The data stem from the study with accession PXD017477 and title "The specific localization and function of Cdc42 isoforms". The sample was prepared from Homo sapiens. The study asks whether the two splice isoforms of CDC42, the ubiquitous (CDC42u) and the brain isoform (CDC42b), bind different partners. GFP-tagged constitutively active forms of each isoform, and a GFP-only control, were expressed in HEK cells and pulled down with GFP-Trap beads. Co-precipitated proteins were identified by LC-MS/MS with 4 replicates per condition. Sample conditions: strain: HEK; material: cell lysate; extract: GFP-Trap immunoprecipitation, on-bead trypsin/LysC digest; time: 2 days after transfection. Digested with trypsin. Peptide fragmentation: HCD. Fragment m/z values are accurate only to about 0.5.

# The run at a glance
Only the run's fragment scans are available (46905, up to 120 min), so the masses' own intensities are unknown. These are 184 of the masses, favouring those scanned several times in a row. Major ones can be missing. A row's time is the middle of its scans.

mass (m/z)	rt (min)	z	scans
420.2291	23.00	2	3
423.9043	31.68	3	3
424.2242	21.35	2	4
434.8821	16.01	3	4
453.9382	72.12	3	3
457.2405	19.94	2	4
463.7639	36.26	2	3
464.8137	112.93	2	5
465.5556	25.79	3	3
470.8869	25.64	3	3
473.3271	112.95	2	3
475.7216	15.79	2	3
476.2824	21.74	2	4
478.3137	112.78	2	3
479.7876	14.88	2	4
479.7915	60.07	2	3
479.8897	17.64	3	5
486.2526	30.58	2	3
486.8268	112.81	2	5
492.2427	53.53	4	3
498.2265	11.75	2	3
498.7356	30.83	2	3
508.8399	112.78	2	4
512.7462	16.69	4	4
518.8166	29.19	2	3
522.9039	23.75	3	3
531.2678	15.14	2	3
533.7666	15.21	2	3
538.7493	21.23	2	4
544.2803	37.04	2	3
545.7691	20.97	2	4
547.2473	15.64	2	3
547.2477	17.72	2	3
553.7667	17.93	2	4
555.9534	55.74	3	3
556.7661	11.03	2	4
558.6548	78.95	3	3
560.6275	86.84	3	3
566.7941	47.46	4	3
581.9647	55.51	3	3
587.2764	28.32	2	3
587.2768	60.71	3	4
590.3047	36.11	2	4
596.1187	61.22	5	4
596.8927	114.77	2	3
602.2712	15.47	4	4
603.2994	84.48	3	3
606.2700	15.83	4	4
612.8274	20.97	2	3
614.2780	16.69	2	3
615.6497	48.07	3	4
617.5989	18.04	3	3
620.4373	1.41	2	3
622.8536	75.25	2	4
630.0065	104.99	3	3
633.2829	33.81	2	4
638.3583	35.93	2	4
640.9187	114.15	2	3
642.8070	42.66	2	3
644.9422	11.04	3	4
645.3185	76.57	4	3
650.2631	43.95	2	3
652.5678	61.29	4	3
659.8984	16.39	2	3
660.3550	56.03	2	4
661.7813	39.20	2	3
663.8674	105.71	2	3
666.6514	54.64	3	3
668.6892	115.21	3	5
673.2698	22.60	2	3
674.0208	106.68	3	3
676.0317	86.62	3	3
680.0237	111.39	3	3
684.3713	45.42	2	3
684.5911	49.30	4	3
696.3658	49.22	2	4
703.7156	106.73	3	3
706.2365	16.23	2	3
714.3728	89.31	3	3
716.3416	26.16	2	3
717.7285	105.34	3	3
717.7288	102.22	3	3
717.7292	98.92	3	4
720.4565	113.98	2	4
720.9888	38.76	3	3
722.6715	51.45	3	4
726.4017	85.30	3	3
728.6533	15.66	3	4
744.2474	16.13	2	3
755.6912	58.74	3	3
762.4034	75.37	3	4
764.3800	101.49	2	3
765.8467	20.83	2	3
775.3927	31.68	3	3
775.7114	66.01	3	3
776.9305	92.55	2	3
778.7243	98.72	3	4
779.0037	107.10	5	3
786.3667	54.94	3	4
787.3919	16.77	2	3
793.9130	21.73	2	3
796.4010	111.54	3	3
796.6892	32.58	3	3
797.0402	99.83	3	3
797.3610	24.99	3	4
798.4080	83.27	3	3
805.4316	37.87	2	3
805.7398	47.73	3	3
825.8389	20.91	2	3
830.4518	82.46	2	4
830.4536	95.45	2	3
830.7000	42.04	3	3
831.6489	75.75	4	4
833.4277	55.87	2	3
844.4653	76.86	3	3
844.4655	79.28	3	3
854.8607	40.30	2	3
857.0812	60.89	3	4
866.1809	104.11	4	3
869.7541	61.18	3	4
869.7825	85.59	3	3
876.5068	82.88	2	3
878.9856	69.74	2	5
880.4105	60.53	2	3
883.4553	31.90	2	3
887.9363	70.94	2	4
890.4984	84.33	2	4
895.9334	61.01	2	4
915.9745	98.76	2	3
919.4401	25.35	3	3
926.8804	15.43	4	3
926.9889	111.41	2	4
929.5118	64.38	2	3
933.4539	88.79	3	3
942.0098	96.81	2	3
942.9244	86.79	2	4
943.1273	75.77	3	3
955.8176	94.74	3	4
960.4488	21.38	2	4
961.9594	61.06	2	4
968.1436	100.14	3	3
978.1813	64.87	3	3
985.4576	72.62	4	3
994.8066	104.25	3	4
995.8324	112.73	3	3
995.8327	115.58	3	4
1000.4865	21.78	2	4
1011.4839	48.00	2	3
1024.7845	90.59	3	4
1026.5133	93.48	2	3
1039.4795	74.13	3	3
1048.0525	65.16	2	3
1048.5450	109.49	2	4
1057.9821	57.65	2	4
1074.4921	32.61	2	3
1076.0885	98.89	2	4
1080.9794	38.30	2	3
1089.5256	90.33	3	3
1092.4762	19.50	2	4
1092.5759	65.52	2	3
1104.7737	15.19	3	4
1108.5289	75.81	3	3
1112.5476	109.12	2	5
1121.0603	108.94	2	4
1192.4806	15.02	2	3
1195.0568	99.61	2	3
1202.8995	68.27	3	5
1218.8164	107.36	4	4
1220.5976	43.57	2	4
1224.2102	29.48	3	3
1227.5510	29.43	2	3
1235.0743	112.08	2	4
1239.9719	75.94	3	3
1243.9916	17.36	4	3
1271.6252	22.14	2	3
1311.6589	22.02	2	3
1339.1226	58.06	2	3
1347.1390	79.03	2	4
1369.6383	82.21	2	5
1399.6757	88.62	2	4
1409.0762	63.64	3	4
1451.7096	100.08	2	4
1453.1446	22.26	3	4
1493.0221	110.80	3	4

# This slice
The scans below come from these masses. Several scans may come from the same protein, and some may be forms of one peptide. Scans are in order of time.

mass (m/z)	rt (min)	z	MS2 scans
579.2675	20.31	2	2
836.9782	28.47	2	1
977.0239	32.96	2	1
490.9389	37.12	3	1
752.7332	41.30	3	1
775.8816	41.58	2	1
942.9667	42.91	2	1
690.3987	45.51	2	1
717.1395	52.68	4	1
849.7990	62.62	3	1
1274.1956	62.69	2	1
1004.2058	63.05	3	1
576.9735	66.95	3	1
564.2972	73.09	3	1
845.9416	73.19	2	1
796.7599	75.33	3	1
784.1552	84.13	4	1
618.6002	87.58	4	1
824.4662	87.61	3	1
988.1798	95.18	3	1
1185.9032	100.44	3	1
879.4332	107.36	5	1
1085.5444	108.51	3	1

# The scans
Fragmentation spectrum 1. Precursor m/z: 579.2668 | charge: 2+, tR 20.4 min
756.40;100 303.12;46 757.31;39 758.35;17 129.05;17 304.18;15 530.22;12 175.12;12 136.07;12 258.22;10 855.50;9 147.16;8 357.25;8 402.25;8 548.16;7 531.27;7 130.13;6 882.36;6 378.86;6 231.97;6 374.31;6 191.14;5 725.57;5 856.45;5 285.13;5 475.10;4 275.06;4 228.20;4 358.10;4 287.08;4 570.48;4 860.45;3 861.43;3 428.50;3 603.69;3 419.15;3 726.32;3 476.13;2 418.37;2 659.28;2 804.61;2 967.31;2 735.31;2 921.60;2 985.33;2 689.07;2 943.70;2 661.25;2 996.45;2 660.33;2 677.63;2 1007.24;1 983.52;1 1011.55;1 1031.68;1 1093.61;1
Peak assignments: 147.16 [a2+], 175.12 [b2+ or y1+], 275.06 [a3+], 285.13 [b3-H2O+], 287.08 [y2-NH3+], 303.12 [b3+], 304.18 [y2+], 374.31 [a4+], 378.86 [y6++], 402.25 [b4+], 428.50 [y7++], 530.22 [y4+], 570.48 [precursor-H2O++], 659.28 [y5+], 756.40 [y6+], 757.31 [y6+ M+1], 855.50 [y7+], 856.45 [y7+ M+1]
Best hit: ACQVPEPEER, probable, 90%

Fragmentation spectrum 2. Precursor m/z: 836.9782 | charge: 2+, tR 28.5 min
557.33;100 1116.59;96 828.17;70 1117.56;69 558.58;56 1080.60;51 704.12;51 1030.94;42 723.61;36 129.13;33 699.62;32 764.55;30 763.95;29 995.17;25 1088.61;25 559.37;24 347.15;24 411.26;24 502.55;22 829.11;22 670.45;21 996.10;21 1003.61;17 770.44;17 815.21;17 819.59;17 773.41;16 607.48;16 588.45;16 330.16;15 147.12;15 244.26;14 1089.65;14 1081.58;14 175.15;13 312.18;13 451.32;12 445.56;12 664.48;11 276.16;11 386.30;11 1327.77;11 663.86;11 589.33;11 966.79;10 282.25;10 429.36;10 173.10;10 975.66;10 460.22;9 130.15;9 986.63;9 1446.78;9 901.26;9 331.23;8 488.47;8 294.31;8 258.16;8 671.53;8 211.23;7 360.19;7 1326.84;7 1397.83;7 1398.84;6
Peak assignments: 129.13 [y1-H2O+], 147.12 [y1+], 258.16 [y2-H2O+], 276.16 [y2+ or b2-H2O+], 294.31 [b2+], 330.16 [y3-NH3+], 347.15 [y3+], 460.22 [y4+], 557.33 [y5+], 607.48 [b11++], 663.86 [b12++], 670.45 [y6+], 671.53 [y6+ M+1], 699.62 [b13++], 763.95 [b14++], 828.17 [precursor-H2O++], 1003.61 [b9+], 1088.61 [a10+], 1116.59 [b10+], 1117.56 [b10+ M+1], 1326.84 [b12+], 1397.83 [b13+], 1398.84 [b13+ M+1]
Best hit: HRSLTAHSLLPLAEK, confident, 99%

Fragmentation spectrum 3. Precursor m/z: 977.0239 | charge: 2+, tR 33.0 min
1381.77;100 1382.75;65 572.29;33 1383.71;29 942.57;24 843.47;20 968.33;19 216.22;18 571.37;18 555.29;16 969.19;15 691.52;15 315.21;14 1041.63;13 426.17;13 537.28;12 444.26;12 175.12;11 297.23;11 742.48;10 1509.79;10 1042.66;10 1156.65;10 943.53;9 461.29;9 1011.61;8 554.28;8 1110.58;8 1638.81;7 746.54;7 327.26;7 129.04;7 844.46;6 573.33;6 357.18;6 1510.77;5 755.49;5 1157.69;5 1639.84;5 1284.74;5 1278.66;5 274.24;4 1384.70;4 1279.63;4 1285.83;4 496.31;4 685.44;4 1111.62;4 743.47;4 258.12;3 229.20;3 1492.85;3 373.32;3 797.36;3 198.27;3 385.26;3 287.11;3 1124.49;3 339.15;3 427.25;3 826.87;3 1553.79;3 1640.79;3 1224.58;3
Peak assignments: 175.12 [y1+], 198.27 [b2-H2O+], 216.22 [b2+], 274.24 [y2+], 287.11 [a3+], 297.23 [b3-H2O+], 315.21 [b3+], 373.32 [y3+], 426.17 [b4-H2O+], 444.26 [b4+], 554.28 [b5-H2O+], 555.29 [b5-NH3+], 571.37 [y5+], 572.29 [b5+], 573.33 [b5+ M+1], 685.44 [y6+], 691.52 [y13++], 742.48 [y7+], 743.47 [y7+ M+1], 746.54 [y14-H2O++], 755.49 [y14++], 797.36 [b7+], 843.47 [y8+], 844.46 [y8+ M+1], 942.57 [y9+], 943.53 [y9+ M+1], 968.33 [precursor-H2O++], 1011.61 [b9+], 1041.63 [y10+], 1042.66 [y10+ M+1], 1110.58 [b10+], 1111.62 [b10+ M+1], 1156.65 [y11+], 1157.69 [y11+ M+1], 1284.74 [y12+], 1285.83 [y12+ M+1], 1381.77 [y13+], 1492.85 [y14-NH3+], 1509.79 [y14+], 1510.77 [y14+ M+1], 1638.81 [y15+], 1639.84 [y15+ M+1]
Best hit: SKVEQPQDVVTGNPTVVR, confident, 99%

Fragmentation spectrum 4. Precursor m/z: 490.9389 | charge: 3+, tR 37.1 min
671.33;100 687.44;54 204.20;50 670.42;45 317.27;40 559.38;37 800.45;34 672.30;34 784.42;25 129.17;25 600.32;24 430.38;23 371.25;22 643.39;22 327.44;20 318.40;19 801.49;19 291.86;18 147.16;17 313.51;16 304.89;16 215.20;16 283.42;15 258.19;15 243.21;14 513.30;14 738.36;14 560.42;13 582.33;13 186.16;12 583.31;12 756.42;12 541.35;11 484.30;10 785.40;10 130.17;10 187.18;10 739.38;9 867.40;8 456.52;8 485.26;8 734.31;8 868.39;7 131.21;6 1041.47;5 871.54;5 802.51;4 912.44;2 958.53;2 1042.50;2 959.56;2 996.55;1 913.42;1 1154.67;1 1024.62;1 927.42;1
Peak assignments: 129.17 [y1-H2O+], 147.16 [y1+], 186.16 [y2-H2O+], 204.20 [y2+], 317.27 [y3+], 327.44 [b7-H2O++], 430.38 [y4+], 513.30 [b5+], 541.35 [y5-H2O+], 559.38 [y5+], 560.42 [y5+ M+1], 582.33 [b6-H2O+], 600.32 [b6+], 671.33 [b7+], 672.30 [b7+ M+1], 687.44 [y6+], 784.42 [b8+], 785.40 [b8+ M+1], 800.45 [y7+], 801.49 [y7+ M+1], 871.54 [y8+], 912.44 [b9+], 913.42 [b9+ M+1], 958.53 [y9+], 959.56 [y9+ M+1], 1041.47 [b10+], 1042.50 [b10+ M+1], 1154.67 [b11+]
Best hit: NGRGQSALQEILGK, confident, 99%

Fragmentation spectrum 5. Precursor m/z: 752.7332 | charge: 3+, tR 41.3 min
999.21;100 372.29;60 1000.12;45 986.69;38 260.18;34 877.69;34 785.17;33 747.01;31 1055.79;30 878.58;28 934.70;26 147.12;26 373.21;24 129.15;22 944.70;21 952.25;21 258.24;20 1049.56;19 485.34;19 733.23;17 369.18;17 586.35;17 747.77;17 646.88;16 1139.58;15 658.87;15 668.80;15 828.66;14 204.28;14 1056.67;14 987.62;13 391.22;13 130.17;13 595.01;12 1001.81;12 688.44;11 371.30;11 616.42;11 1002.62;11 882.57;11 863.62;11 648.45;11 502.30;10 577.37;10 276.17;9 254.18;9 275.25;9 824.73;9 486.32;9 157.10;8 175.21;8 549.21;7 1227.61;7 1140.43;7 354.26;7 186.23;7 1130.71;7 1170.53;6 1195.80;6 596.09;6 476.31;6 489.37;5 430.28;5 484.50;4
Peak assignments: 129.15 [a1+ or y1-H2O+], 147.12 [y1+], 254.18 [b2+], 260.18 [y2+], 369.18 [b3+], 371.30 [y3-H2O+], 372.29 [y3-NH3+], 484.50 [y4-H2O+], 485.34 [y4-NH3+ or b13+++], 502.30 [y4+], 595.01 [y10++], 688.44 [y6+], 747.01 [precursor-H2O+++], 785.17 [b14++], 828.66 [b15++], 877.69 [b16++], 934.70 [b17++], 944.70 [y17++], 999.21 [b18++], 1055.79 [b19++], 1170.53 [y10-H2O+]
Best hit: RPDTTAPLTDRQTDSVLELK, probable, 90%

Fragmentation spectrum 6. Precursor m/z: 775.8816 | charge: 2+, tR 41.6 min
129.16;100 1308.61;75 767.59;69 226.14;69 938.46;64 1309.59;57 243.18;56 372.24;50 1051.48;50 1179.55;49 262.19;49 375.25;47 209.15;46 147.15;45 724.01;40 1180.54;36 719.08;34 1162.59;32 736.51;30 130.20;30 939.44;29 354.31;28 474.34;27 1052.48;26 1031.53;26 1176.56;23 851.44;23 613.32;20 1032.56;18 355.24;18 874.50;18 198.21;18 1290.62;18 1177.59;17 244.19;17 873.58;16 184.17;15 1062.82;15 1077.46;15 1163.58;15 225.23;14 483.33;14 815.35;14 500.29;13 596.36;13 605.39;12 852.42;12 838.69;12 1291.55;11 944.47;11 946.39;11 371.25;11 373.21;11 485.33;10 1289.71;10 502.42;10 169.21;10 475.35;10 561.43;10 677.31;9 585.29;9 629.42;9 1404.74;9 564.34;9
Peak assignments: 129.16 [y1-H2O+], 147.15 [y1+], 225.23 [b2-H2O+], 226.14 [b2-NH3+], 243.18 [b2+], 262.19 [y2+], 354.31 [b3-H2O+], 372.24 [b3+], 373.21 [b3+ M+1], 375.25 [y3+], 474.34 [y4+], 475.35 [y4+ M+1], 483.33 [b4-NH3+], 500.29 [b4+], 585.29 [a5+], 596.36 [b5-NH3+], 605.39 [y5+], 613.32 [b5+], 719.08 [y12++], 736.51 [y6+], 815.35 [b7+], 851.44 [y7+], 852.42 [y7+ M+1], 938.46 [y8+], 939.44 [y8+ M+1], 946.39 [b8+], 1051.48 [y9+], 1052.48 [y9+ M+1], 1077.46 [b9+], 1162.59 [y10-NH3+], 1163.58 [y10-NH3+ M+1], 1176.56 [b10+], 1177.59 [b10+ M+1], 1179.55 [y10+], 1180.54 [y10+ M+1], 1289.71 [b11+], 1290.62 [y11-H2O+], 1291.55 [y11-H2O+ M+1], 1308.61 [y11+], 1309.59 [y11+ M+1], 1404.74 [b12+]
Best hit: NKEQLSDMMVLDK, confident, 99%

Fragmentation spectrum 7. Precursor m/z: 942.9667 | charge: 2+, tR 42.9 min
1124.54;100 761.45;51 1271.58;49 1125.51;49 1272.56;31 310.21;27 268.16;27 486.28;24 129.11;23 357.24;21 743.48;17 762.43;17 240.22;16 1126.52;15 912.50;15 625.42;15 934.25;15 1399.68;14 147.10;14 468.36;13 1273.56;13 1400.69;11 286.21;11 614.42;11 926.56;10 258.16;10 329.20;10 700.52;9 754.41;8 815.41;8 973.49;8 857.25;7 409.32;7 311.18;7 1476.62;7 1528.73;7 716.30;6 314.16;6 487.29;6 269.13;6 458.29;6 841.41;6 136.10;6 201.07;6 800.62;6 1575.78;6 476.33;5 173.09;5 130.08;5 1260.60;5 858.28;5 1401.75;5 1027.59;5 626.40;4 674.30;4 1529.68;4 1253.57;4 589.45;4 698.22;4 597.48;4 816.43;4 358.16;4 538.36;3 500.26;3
Peak assignments: 129.11 [y1-H2O+], 136.10 [imm Y], 147.10 [y1+], 173.09 [b2+], 258.16 [a3+], 268.16 [b3-H2O+], 286.21 [b3+], 310.21 [y2+], 329.20 [a4+], 357.24 [b4+], 358.16 [b4+ M+1], 409.32 [y3+], 458.29 [a5+], 468.36 [b5-H2O+], 486.28 [b5+], 487.29 [b5+ M+1], 538.36 [y4+], 597.48 [b6-NH3+], 614.42 [b6+], 625.42 [y5+], 626.40 [y5+ M+1], 674.30 [b13++], 700.52 [y12++], 743.48 [b7-H2O+], 761.45 [b7+], 762.43 [b7+ M+1], 800.62 [y14++], 841.41 [y7+], 912.50 [y8+], 934.25 [precursor-H2O++], 973.49 [b9+], 1124.54 [y10+], 1125.51 [y10+ M+1], 1253.57 [y11-H2O+], 1260.60 [b12+], 1271.58 [y11+], 1272.56 [y11+ M+1], 1399.68 [y12+], 1400.69 [y12+ M+1], 1476.62 [b14+], 1528.73 [y13+], 1529.68 [y13+ M+1], 1575.78 [b15+]
Best hit: ATLAEKFPDATDSEVYK, confident, 99%

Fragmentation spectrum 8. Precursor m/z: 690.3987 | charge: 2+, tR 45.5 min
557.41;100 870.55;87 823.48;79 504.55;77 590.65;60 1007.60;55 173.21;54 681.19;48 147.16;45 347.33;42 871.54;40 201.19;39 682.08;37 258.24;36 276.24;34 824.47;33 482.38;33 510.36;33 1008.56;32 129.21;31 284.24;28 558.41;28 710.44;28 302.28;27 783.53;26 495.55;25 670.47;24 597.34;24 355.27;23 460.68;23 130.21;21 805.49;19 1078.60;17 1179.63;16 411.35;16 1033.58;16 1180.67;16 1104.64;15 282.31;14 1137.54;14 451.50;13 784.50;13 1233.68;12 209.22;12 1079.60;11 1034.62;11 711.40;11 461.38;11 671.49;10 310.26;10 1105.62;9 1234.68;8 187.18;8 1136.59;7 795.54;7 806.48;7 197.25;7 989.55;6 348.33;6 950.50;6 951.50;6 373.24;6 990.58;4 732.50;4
Compared with scan 2, this peptide measures about 293.16 Da lighter. The peaks in common include that scan's y1+, y3+, y5+ and y6+. Shifted by that mass: scan 2's b9+ to 710.44 (b7+ here), b10+ to 823.48 (b8+ here), b12+ to 1033.58 (b10+ here), b13+ to 1104.64 (b11+ here).
Peak assignments: 129.21 [y1-H2O+], 147.16 [y1+], 173.21 [a2+], 201.19 [b2+], 258.24 [y2-H2O+], 276.24 [y2+], 284.24 [b3-H2O+], 302.28 [b3+], 347.33 [y3+], 355.27 [b4-H2O+], 373.24 [b4+], 495.55 [y9-H2O++], 504.55 [y9++], 510.36 [b5+], 557.41 [y5+], 558.41 [y5+ M+1], 590.65 [y11++], 597.34 [b6+], 670.47 [y6+], 671.49 [y6+ M+1], 681.19 [precursor-H2O++], 710.44 [b7+], 711.40 [b7+ M+1], 783.53 [y7+], 784.50 [y7+ M+1], 795.54 [a8+], 805.49 [b8-H2O+], 806.48 [b8-H2O+ M+1], 823.48 [b8+], 824.47 [b8+ M+1], 870.55 [y8+], 871.54 [y8+ M+1], 989.55 [y9-H2O+], 1007.60 [y9+], 1008.56 [y9+ M+1], 1033.58 [b10+], 1034.62 [b10+ M+1], 1078.60 [y10+], 1079.60 [y10+ M+1], 1104.64 [b11+], 1105.62 [b11+ M+1], 1179.63 [y11+], 1233.68 [b12+], 1234.68 [b12+ M+1]
Best hit: SLTAHSLLPLAEK, confident, 99%

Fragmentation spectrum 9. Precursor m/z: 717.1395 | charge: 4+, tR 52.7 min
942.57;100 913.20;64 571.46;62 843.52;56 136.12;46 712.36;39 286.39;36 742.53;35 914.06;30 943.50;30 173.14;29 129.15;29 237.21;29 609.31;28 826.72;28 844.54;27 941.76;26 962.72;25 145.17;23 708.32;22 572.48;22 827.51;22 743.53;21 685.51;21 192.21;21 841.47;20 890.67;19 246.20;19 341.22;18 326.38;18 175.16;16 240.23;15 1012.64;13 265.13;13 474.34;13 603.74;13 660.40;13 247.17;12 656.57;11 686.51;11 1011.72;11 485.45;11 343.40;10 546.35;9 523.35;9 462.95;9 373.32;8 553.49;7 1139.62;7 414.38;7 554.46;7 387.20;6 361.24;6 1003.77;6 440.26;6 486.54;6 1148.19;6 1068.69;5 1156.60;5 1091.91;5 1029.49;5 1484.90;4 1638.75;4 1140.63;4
Compared with scan 3, this peptide measures about 912.50 Da heavier. Recurring here: that scan's y1+, y3+, y5+, y6+, y7+, y8+, y9+ and y11+. Moved by the same mass: scan 3's b5+ to 1484.90 (b13+ here).
Peak assignments: 145.17 [a2+], 173.14 [b2+], 175.16 [y1+], 286.39 [b3+ or y5++], 343.40 [y6++], 373.32 [y3+], 414.38 [b4+], 474.34 [y4+], 553.49 [y5-H2O+], 571.46 [y5+], 572.48 [y5+ M+1], 609.31 [b16+++], 685.51 [y6+], 686.51 [y6+ M+1], 712.36 [precursor-H2O++++], 742.53 [y7+], 743.53 [y7+ M+1], 843.52 [y8+], 844.54 [y8+ M+1], 913.20 [b16++], 942.57 [y9+], 943.50 [y9+ M+1], 962.72 [b17++], 1148.19 [b21++], 1156.60 [y11+], 1484.90 [b13+]
Best hit: TALQEEIKSKVEQPQDVVTGNPTVVR, confident, 99%

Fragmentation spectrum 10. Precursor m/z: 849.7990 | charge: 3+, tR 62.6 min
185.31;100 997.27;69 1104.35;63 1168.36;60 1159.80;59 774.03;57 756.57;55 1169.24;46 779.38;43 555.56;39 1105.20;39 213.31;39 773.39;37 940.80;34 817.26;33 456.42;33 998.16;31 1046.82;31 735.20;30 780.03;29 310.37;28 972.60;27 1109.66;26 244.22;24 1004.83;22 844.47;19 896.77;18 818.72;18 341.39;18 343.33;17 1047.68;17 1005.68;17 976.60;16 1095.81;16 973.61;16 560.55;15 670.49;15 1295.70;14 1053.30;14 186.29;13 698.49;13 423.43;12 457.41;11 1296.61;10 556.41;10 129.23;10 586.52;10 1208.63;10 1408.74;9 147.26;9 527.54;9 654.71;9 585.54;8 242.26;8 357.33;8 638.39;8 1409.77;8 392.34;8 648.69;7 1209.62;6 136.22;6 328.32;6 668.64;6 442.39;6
Peak assignments: 129.23 [y1-H2O+], 136.22 [imm Y], 147.26 [y1+], 185.31 [a2+], 213.31 [b2+], 310.37 [y2+], 341.39 [b3+], 423.43 [y3+], 456.42 [b4+], 457.41 [b4+ M+1], 555.56 [b5+ or y9++], 560.55 [y4+], 648.69 [y11++], 668.64 [b6+], 670.49 [b12++], 698.49 [y18+++], 756.57 [y6+], 779.38 [y20+++], 817.26 [y21+++], 818.72 [y14++], 896.77 [b16++], 940.80 [y16++], 972.60 [y8+], 973.61 [y8+ M+1], 997.27 [y17++], 1046.82 [y18++], 1104.35 [y19++], 1109.66 [y9+], 1168.36 [y20++], 1208.63 [y10+], 1209.62 [y10+ M+1], 1295.70 [y11+], 1296.61 [y11+ M+1]
Best hit: VIQDVLEDKVLSVHTDPVHLYK, confident, 99%

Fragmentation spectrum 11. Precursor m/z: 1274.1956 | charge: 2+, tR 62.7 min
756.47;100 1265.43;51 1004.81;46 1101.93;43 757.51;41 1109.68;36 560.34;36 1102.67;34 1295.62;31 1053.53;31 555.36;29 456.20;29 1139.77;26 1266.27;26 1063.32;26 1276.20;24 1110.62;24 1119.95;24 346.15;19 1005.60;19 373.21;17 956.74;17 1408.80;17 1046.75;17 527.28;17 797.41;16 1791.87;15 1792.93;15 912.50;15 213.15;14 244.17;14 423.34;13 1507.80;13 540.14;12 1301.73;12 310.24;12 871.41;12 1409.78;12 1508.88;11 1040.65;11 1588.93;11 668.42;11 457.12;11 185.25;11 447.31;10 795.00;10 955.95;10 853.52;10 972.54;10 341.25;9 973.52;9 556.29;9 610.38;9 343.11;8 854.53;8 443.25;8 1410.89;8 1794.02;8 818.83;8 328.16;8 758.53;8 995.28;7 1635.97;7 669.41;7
The same neutral mass as scan 10, in a different charge state and at about the same time. Recurring here: that scan's y3+, y4+, y6+, y8+, y9+, y11+, y14++ and y18++.
Peak assignments: 185.25 [a2+], 213.15 [b2+], 310.24 [y2+], 341.25 [b3+], 423.34 [y3+], 456.20 [b4+], 457.12 [b4+ M+1], 527.28 [a5+], 555.36 [b5+], 556.29 [b5+ M+1], 560.34 [y4+], 668.42 [b6+], 756.47 [y6+], 757.51 [y6+ M+1], 797.41 [b7+], 818.83 [y14++], 853.52 [y7-H2O+], 871.41 [y7+], 912.50 [b8+], 972.54 [y8+], 1040.65 [b9+], 1046.75 [y18++], 1063.32 [b19++], 1109.68 [y9+], 1110.62 [y9+ M+1], 1139.77 [b10+], 1265.43 [precursor-H2O++], 1295.62 [y11+], 1408.80 [y12+], 1409.78 [y12+ M+1], 1507.80 [y13+], 1508.88 [y13+ M+1], 1635.97 [y14+], 1791.87 [b16+], 1792.93 [b16+ M+1]
Best hit: VIQDVLEDKVLSVHTDPVHLYK, confident, 99%

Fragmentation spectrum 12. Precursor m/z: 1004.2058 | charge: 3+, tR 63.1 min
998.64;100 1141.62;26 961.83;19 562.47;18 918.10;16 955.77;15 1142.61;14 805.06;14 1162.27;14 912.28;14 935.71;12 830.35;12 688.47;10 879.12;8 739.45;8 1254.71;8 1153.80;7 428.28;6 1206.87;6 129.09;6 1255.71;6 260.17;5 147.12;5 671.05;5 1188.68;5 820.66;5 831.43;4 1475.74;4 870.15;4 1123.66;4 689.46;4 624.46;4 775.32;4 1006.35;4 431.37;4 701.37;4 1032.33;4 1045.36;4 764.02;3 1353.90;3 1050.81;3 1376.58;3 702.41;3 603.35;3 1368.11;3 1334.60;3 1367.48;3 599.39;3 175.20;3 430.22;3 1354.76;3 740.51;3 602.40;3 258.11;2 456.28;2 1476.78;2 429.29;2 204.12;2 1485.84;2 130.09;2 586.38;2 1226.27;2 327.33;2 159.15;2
Against scan 5, this peptide measures about 754.42 Da heavier. Recurring here: scan 5's y1+, y2+ and y6+. Moved by the same mass, divided by the ion's charge: scan 5's b3+ to 1123.66 (b9+ here), b14++ to 1162.27 (b20++ here).
Peak assignments: 129.09 [y1-H2O+], 147.12 [y1+], 159.15 [imm W], 260.17 [y2+], 562.47 [b9++], 599.39 [b5+], 688.47 [y6+], 689.46 [y6+ M+1], 805.06 [y21+++], 912.28 [b16++], 918.10 [b24+++], 935.71 [y17-H2O++], 955.77 [b25+++], 998.64 [precursor-H2O+++], 1050.81 [y19++], 1123.66 [b9+], 1162.27 [b20++], 1188.68 [y10+], 1475.74 [b13-H2O+]
Best hit: LALWDRRPDTTAPLTDRQTDSVLELK, probable, 90%

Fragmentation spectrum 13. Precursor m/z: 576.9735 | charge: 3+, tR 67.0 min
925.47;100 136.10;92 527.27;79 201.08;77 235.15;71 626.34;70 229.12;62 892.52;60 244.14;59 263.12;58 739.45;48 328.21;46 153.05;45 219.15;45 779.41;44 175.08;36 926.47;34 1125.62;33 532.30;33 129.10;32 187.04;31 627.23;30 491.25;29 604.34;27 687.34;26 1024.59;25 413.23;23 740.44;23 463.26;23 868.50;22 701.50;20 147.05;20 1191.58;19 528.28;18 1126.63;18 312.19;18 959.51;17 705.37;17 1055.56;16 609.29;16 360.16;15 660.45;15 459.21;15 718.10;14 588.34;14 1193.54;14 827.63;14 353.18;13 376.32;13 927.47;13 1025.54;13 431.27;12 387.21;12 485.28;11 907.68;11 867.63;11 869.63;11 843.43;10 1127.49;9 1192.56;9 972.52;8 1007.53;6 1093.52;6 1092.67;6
Peak assignments: 136.10 [imm Y], 175.08 [y1+], 201.08 [a2+], 229.12 [b2+], 312.19 [y2+], 328.21 [b3+], 413.23 [y3+], 431.27 [b8++], 463.26 [y8++ or a4+], 491.25 [b4+], 527.27 [y4+], 528.28 [y4+ M+1], 604.34 [b5+], 609.29 [y5-NH3+], 626.34 [y5+], 627.23 [y5+ M+1], 687.34 [b6-H2O+], 701.50 [y12++], 705.37 [b6+], 739.45 [y6+], 740.44 [y6+ M+1], 843.43 [b8-H2O+], 868.50 [y7+], 869.63 [y7+ M+1], 925.47 [y8+], 926.47 [y8+ M+1], 972.52 [b9-H2O+], 1007.53 [y9-NH3+], 1024.59 [y9+], 1025.54 [y9+ M+1], 1125.62 [y10+], 1126.63 [y10+ M+1]
Best hit: PMVYITVGELVNTHR, confident, 99%

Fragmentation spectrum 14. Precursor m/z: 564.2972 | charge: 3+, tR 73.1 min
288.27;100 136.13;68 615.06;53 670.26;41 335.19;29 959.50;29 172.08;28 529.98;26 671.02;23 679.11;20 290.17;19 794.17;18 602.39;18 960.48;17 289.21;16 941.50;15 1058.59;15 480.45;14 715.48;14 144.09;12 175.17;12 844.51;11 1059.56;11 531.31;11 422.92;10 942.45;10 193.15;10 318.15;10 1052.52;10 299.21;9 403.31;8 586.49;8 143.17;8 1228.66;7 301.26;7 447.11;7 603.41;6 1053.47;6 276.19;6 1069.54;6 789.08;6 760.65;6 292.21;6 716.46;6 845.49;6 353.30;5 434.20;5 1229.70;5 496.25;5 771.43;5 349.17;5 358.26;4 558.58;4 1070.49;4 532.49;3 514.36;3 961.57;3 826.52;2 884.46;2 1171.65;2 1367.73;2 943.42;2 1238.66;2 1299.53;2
Peak assignments: 136.13 [imm Y], 144.09 [a2+], 172.08 [b2+], 175.17 [y1+], 288.27 [y2+], 318.15 [b3-NH3+], 335.19 [b3+], 403.31 [y3+], 422.92 [y7++], 480.45 [y8++], 514.36 [y4-NH3+], 529.98 [y9++], 531.31 [y4+], 532.49 [y4+ M+1], 586.49 [y10++], 602.39 [y5+], 603.41 [y5+ M+1], 615.06 [y11++], 670.26 [y12-H2O++ or y12-NH3++], 679.11 [y12++], 715.48 [y6+], 716.46 [y6+ M+1], 760.65 [y13++], 789.08 [y14++], 826.52 [y7-H2O+], 844.51 [y7+], 845.49 [y7+ M+1], 941.50 [y8-H2O+], 942.45 [y8-H2O+ M+1], 959.50 [y8+], 960.48 [y8+ M+1], 1058.59 [y9+], 1059.56 [y9+ M+1], 1171.65 [y10+], 1228.66 [y11+], 1229.70 [y11+ M+1]
Best hit: NGYQGLVDELAKDIR, confident, 99%

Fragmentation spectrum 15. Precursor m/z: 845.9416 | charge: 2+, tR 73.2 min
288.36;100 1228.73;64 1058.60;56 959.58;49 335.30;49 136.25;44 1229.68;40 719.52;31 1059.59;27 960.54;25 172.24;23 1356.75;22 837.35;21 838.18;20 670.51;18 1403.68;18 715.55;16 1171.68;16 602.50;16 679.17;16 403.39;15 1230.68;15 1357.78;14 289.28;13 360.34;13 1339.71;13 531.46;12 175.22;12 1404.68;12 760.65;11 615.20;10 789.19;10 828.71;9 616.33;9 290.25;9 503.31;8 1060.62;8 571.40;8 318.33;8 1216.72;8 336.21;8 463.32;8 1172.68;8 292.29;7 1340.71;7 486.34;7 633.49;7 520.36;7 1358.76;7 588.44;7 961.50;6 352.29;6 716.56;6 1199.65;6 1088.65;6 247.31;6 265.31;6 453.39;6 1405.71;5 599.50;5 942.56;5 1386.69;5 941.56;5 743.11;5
Same neutral mass as scan 14, at another charge and at about the same time. Recurring here: that scan's y6+, y8+, y9+, y10+, y11+, y12++, y13++ and y14++.
Peak assignments: 136.25 [imm Y], 172.24 [b2+], 175.22 [y1+], 288.36 [y2+], 318.33 [b3-NH3+], 335.30 [b3+], 403.39 [y3+], 463.32 [b4+], 503.31 [b5-NH3+], 520.36 [b5+], 531.46 [y4+], 602.50 [y5+], 615.20 [y11++ or b6-H2O+], 633.49 [b6+], 679.17 [y12++], 715.55 [y6+], 716.56 [y6+ M+1], 760.65 [y13++], 789.19 [y14++], 837.35 [precursor-H2O++], 941.56 [y8-H2O+], 942.56 [y8-NH3+], 959.58 [y8+], 960.54 [y8+ M+1], 1058.60 [y9+], 1059.59 [y9+ M+1], 1171.68 [y10+], 1172.68 [y10+ M+1], 1228.73 [y11+], 1229.68 [y11+ M+1], 1339.71 [y12-NH3+], 1340.71 [y12-NH3+ M+1], 1356.75 [y12+], 1357.78 [y12+ M+1], 1386.69 [b13-NH3+], 1403.68 [b13+], 1404.68 [b13+ M+1]
Best hit: NGYQGLVDELAKDIR, confident, 99%

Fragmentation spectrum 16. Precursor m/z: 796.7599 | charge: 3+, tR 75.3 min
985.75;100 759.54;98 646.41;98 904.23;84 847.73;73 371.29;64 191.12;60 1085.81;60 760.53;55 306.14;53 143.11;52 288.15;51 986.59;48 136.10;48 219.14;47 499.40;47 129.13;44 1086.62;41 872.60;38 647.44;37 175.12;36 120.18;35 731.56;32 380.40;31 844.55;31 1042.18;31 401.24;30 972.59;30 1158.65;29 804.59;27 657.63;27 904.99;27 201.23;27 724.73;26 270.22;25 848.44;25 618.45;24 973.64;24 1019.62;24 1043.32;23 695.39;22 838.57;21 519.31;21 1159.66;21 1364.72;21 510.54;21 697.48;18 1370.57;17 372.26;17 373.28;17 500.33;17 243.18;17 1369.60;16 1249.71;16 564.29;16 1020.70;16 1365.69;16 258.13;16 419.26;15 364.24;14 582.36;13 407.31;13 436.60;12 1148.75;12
Peak assignments: 120.18 [imm F], 136.10 [imm Y], 175.12 [y1+], 191.12 [a2+], 219.14 [b2+], 288.15 [b3-H2O+], 306.14 [b3+], 371.29 [y3+], 372.26 [y3+ M+1], 380.40 [y6++], 401.24 [b4-H2O+], 419.26 [b4+], 499.40 [y4+], 500.33 [y4+ M+1], 510.54 [y8++], 564.29 [b5-H2O+], 582.36 [b5+], 646.41 [y5+], 647.44 [y5+ M+1], 657.63 [y16+++], 695.39 [b6+], 759.54 [y6+], 760.53 [y6+ M+1], 838.57 [y14-H2O++], 847.73 [y14++], 872.60 [y7+], 904.23 [y15++], 985.75 [y16++], 1019.62 [y8+], 1020.70 [y8+ M+1], 1042.18 [y17++], 1085.81 [y18++], 1148.75 [y9+], 1249.71 [y10+], 1364.72 [y11+], 1365.69 [y11+ M+1], 1369.60 [b12+], 1370.57 [b12+ M+1]
Best hit: SMSLYLSNKDTEFILFKPVR, confident, 99%

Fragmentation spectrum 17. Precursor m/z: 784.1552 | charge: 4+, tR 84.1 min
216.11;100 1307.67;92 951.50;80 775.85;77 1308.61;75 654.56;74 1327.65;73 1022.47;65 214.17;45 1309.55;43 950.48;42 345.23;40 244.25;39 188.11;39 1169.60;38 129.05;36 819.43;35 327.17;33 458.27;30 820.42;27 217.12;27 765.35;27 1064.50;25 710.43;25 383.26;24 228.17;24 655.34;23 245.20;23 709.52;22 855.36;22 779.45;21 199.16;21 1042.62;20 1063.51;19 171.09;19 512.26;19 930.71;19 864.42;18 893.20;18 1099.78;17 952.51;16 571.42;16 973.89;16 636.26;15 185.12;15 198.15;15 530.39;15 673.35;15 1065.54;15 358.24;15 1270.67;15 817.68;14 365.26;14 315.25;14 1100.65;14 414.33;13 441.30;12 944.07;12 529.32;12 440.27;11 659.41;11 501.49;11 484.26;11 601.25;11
Peak assignments: 129.05 [y1-H2O+], 188.11 [a2+], 198.15 [b2-H2O+], 199.16 [b2-NH3+], 216.11 [b2+], 244.25 [y2+], 327.17 [b3-H2O+], 345.23 [b3+], 440.27 [b4-H2O+], 441.30 [b4-NH3+], 458.27 [b4+], 571.42 [b5+], 654.56 [y12++], 659.41 [y6+], 817.68 [y15++], 819.43 [y8+], 855.36 [y24+++], 930.71 [y26+++], 950.48 [y9+], 1063.51 [y10+], 1307.67 [y12+], 1308.61 [y12+ M+1]
Best hit: NTEILAALKENSSEVVQPFLMGCGTKEPK, probable, 90%

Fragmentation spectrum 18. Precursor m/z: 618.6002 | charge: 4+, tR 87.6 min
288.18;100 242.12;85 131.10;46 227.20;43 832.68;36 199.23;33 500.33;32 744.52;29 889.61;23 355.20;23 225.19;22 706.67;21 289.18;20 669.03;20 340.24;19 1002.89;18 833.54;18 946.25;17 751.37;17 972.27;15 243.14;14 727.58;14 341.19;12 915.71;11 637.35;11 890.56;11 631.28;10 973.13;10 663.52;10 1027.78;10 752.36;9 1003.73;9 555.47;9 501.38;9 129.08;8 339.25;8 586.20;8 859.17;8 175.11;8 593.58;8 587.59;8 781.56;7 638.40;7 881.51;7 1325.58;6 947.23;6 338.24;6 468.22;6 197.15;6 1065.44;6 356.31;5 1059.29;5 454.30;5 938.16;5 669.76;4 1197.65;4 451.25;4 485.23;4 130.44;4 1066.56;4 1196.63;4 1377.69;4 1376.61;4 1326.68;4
Peak assignments: 175.11 [y1+], 225.19 [b2-NH3+], 242.12 [b2+], 288.18 [y2+], 338.24 [b3-NH3+], 355.20 [b3+], 356.31 [b3+ M+1], 451.25 [b4-NH3+], 468.22 [b4+], 485.23 [y12+++], 500.33 [y4+], 501.38 [y4+ M+1], 555.47 [y14+++], 631.28 [y16+++], 637.35 [y5+], 663.52 [y11++], 669.03 [y17+++], 706.67 [y18+++], 727.58 [y12++], 751.37 [y6+], 752.36 [y6+ M+1], 832.68 [y14++], 889.61 [y15++], 946.25 [y16++], 1002.89 [y17++], 1059.29 [y18++], 1065.44 [y9+], 1066.56 [y9+ M+1], 1196.63 [y10+], 1325.58 [y11+], 1326.68 [y11+ M+1]
Best hit: LQLLLLNPLKEMSNINHPDIR, confident, 99%

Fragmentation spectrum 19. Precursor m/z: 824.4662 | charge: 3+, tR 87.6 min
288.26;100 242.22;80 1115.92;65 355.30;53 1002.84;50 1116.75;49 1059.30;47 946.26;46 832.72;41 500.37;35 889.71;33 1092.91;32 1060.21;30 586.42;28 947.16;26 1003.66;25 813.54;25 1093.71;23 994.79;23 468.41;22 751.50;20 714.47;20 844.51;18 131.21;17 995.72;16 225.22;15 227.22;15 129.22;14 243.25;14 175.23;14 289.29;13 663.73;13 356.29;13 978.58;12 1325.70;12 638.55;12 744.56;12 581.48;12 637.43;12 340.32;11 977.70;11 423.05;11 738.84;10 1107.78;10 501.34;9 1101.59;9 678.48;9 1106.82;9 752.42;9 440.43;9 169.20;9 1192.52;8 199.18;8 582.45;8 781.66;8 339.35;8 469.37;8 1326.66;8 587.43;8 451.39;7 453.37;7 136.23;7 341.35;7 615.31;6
Same neutral mass as scan 18, at another charge and at about the same time. The peaks in common include that scan's y5+, y6+, y11+, y14++, y15++, y16++, y17++ and y18++.
Peak assignments: 175.23 [y1+], 225.22 [b2-NH3+], 242.22 [b2+], 288.26 [y2+], 355.30 [b3+], 356.29 [b3+ M+1], 440.43 [a4+], 451.39 [b4-NH3+], 453.37 [b8++], 468.41 [b4+], 469.37 [b4+ M+1], 500.37 [y4+], 501.34 [y4+ M+1], 581.48 [b5+], 637.43 [y5+], 638.55 [b11++], 751.50 [y6+], 752.42 [y6+ M+1], 832.72 [y14++], 889.71 [y15++], 946.26 [y16++], 977.70 [b17-H2O++], 978.58 [y8+], 1002.84 [y17++], 1059.30 [y18++], 1092.91 [b19++], 1106.82 [y19-H2O++], 1115.92 [y19++], 1325.70 [y11+], 1326.66 [y11+ M+1]
Best hit: LQLLLLNPLKEMSNINHPDIR, confident, 99%

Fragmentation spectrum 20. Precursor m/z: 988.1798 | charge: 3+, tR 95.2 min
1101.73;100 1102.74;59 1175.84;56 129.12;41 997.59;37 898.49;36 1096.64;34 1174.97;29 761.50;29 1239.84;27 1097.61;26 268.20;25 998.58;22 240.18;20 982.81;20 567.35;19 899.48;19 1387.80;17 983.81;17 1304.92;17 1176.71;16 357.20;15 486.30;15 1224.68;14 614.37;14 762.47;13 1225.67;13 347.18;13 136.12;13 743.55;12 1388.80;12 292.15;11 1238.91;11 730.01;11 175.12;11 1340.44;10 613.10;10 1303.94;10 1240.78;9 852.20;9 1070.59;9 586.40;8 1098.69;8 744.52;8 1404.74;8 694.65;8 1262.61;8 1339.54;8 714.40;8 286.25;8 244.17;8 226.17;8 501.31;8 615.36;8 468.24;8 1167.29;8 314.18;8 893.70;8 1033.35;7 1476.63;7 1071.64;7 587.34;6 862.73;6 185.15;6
Against scan 7, this peptide measures about 1077.60 Da heavier. Recurring here: scan 7's b3+, b4+, b5+, b7+ and b14+. Moved by the same mass, divided by the ion's charge: scan 7's y1+ to 1224.68 (y10+ here), y2+ to 1387.80 (y11+ here), y14++ to 1339.54 (y23++ here).
Peak assignments: 136.12 [imm Y], 175.12 [y1+], 268.20 [b3-H2O+], 286.25 [b3+], 357.20 [b4+], 468.24 [b5-H2O+], 486.30 [b5+], 501.31 [y3+], 586.40 [a6+], 613.10 [y10++], 614.37 [y4+ or b6+], 694.65 [y11++], 730.01 [b14-H2O++], 761.50 [b7+], 762.47 [b7+ M+1], 852.20 [y14++], 898.49 [y7+], 899.48 [y7+ M+1], 997.59 [y8+], 998.58 [y8+ M+1], 1033.35 [b19++], 1096.64 [y9+], 1097.61 [y9+ M+1], 1101.73 [y19++], 1174.97 [y20++ or b22++], 1224.68 [y10+], 1225.67 [y10+ M+1], 1303.94 [y22++], 1339.54 [y23++], 1387.80 [y11+], 1388.80 [y11+ M+1], 1476.63 [b14+]
Best hit: ATLAEKFPDATDSEVYKVVGNLLYYR, confident, 99%

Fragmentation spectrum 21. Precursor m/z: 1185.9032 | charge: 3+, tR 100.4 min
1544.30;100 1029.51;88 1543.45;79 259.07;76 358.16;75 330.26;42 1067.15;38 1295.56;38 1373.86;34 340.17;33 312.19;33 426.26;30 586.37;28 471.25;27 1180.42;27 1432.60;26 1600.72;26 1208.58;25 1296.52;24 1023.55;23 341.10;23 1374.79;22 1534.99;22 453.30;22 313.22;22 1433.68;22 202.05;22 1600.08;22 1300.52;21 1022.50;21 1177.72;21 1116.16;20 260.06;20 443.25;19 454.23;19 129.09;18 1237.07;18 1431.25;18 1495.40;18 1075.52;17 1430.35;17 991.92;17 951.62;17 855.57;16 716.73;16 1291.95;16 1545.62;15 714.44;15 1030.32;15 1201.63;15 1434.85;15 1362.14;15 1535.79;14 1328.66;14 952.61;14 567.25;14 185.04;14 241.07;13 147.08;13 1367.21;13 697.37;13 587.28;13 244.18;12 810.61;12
Peak assignments: 129.09 [y1-H2O+], 147.08 [y1+], 185.04 [b2-NH3+], 202.05 [b2+], 241.07 [b3-H2O+], 259.07 [b3+], 340.17 [b4-H2O+], 358.16 [b4+], 443.25 [a5+], 453.30 [b5-H2O+], 471.25 [b5+], 697.37 [b7+], 716.73 [y12++], 1022.50 [y9+], 1029.51 [y27+++], 1067.15 [y28+++], 1116.16 [y20++], 1208.58 [y10+], 1295.56 [y11+], 1296.52 [y11+ M+1], 1300.52 [y23++], 1373.86 [y24++], 1430.35 [y25++], 1432.60 [y12+], 1433.68 [y12+ M+1], 1543.45 [y27++], 1545.62 [y13+], 1600.08 [y28++]
Best hit: SNGVLPELFQCHGTADELVLHSWAEETNSMLK, probable, 90%

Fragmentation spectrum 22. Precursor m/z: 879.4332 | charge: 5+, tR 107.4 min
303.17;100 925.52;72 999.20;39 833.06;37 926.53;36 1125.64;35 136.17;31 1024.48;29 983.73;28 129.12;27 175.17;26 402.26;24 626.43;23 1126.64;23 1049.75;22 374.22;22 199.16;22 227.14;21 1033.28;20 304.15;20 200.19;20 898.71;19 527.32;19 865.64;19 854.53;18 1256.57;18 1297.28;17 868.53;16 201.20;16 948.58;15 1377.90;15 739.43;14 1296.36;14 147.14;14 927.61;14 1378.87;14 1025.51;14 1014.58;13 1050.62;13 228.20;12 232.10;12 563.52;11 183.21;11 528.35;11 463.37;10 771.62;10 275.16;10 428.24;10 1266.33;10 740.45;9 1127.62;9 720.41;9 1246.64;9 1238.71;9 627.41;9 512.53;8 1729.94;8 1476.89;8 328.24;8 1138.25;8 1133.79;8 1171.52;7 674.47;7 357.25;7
Relative to scan 13, this peptide measures about 2664.23 Da heavier. Shared peaks include scan 13's y1+, y4+, y5+, y6+, y7+, y8+ and y10+.
Peak assignments: 136.17 [imm Y], 147.14 [a2+], 175.17 [y1+], 275.16 [a3+], 303.17 [b3+], 374.22 [a4+], 402.26 [b4+], 463.37 [y8++], 527.32 [y4+], 563.52 [y10++], 626.43 [y5+], 627.41 [y5+ M+1], 739.43 [y6+], 854.53 [b8+], 868.53 [y7+], 898.71 [y24+++], 925.52 [y8+], 926.53 [y8+ M+1], 1024.48 [y9+ or b18-H2O++], 1049.75 [y19++], 1125.64 [y10+], 1126.64 [y10+ M+1], 1238.71 [y11+]
Best hit: ACQVPEPEERFAVDEYSDMVAVAKPMVYITVGELVNTHR, probable, 90%

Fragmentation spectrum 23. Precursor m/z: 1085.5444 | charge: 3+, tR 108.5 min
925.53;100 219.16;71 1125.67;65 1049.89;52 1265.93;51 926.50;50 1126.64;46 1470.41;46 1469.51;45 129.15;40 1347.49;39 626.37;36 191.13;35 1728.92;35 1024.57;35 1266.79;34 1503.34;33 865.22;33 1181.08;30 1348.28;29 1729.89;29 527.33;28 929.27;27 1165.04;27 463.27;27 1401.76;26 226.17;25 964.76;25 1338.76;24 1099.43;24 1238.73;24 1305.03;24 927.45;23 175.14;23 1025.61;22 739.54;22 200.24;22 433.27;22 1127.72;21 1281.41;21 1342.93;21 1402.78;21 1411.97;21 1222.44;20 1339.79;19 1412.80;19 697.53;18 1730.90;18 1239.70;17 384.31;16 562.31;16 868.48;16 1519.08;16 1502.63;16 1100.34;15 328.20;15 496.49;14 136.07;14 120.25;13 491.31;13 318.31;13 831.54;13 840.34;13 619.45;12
Against scan 22, this peptide measures about 1138.52 Da lighter. The peaks in common include that scan's y5+, y6+, y7+, y8+, y8++, y10+, y11+ and y19++.
Peak assignments: 136.07 [imm Y], 175.14 [y1+], 191.13 [a2+], 219.16 [b2+], 318.31 [b3+], 433.27 [b4+], 463.27 [y8++], 527.33 [y4+], 562.31 [b5+], 626.37 [y5+], 739.54 [y6+], 865.22 [y15++], 868.48 [y7+], 925.53 [y8+], 926.50 [y8+ M+1], 929.27 [y16++], 964.76 [y17++], 1024.57 [y9+], 1025.61 [y9+ M+1], 1049.89 [y19++], 1099.43 [y20++], 1125.67 [y10+], 1126.64 [y10+ M+1], 1222.44 [y22++], 1238.73 [y11+], 1239.70 [y11+ M+1], 1265.93 [y23++], 1347.49 [y24++], 1401.76 [y12+], 1402.78 [y12+ M+1], 1411.97 [y25++], 1469.51 [y26++], 1519.08 [y27++], 1728.92 [y15+], 1729.89 [y15+ M+1]
Best hit: FAVDEYSDMVAVAKPMVYITVGELVNTHR, confident, 99%

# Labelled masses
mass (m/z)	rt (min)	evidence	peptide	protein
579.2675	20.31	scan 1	ACQVPEPEER	IQGAP3
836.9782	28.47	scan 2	HRSLTAHSLLPLAEK	IQGAP3
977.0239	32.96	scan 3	SKVEQPQDVVTGNPTVVR	IQGAP3
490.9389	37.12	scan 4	NGRGQSALQEILGK	IQGAP3
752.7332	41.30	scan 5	RPDTTAPLTDRQTDSVLELK	COG3
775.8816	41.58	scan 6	NKEQLSDMMVLDK	IQGAP3
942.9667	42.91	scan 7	ATLAEKFPDATDSEVYK	IQGAP3
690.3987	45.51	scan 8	SLTAHSLLPLAEK	IQGAP3
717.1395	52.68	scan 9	TALQEEIKSKVEQPQDVVTGNPTVVR	IQGAP3
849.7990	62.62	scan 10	VIQDVLEDKVLSVHTDPVHLYK	IQGAP3
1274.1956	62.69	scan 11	VIQDVLEDKVLSVHTDPVHLYK	IQGAP3
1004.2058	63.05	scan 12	LALWDRRPDTTAPLTDRQTDSVLELK	COG3
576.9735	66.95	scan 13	PMVYITVGELVNTHR	IQGAP3
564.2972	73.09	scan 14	NGYQGLVDELAKDIR	IQGAP3
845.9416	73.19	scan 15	NGYQGLVDELAKDIR	IQGAP3
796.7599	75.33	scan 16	SMSLYLSNKDTEFILFKPVR	COG3
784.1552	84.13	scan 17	NTEILAALKENSSEVVQPFLMGCGTKEPK	MON2
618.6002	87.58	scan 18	LQLLLLNPLKEMSNINHPDIR	MON2
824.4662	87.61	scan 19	LQLLLLNPLKEMSNINHPDIR	MON2
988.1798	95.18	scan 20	ATLAEKFPDATDSEVYKVVGNLLYYR	IQGAP3
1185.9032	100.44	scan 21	SNGVLPELFQCHGTADELVLHSWAEETNSMLK	LYPLAL1
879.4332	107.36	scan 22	ACQVPEPEERFAVDEYSDMVAVAKPMVYITVGELVNTHR	IQGAP3
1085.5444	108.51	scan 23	FAVDEYSDMVAVAKPMVYITVGELVNTHR	IQGAP3

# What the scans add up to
- Scans 1, 2, 3, 4, 6, 7, 8, 9, 10, 11, 13, 14, 15, 20, 22 and 23: 14 peptides of Ras GTPase-activating-like protein IQGAP3 (IQGAP3, Q86VI3). These scans cover residues 926-938, 1012-1037, 1045-1080, 1153-1178, 1253-1291, 1422-1436 and 1457-1471 of its 1631 residues.
- Scans 5, 12 and 16: 3 peptides of Conserved oligomeric Golgi complex subunit 3 (COG3, Q96JB2). These scans cover residues 22-47 and 767-786 of its 828 residues.
- Scans 17, 18 and 19: 2 peptides of Protein MON2 homolog (MON2, Q7Z3U7). These scans cover residues 53-81 and 861-881 of its 1717 residues.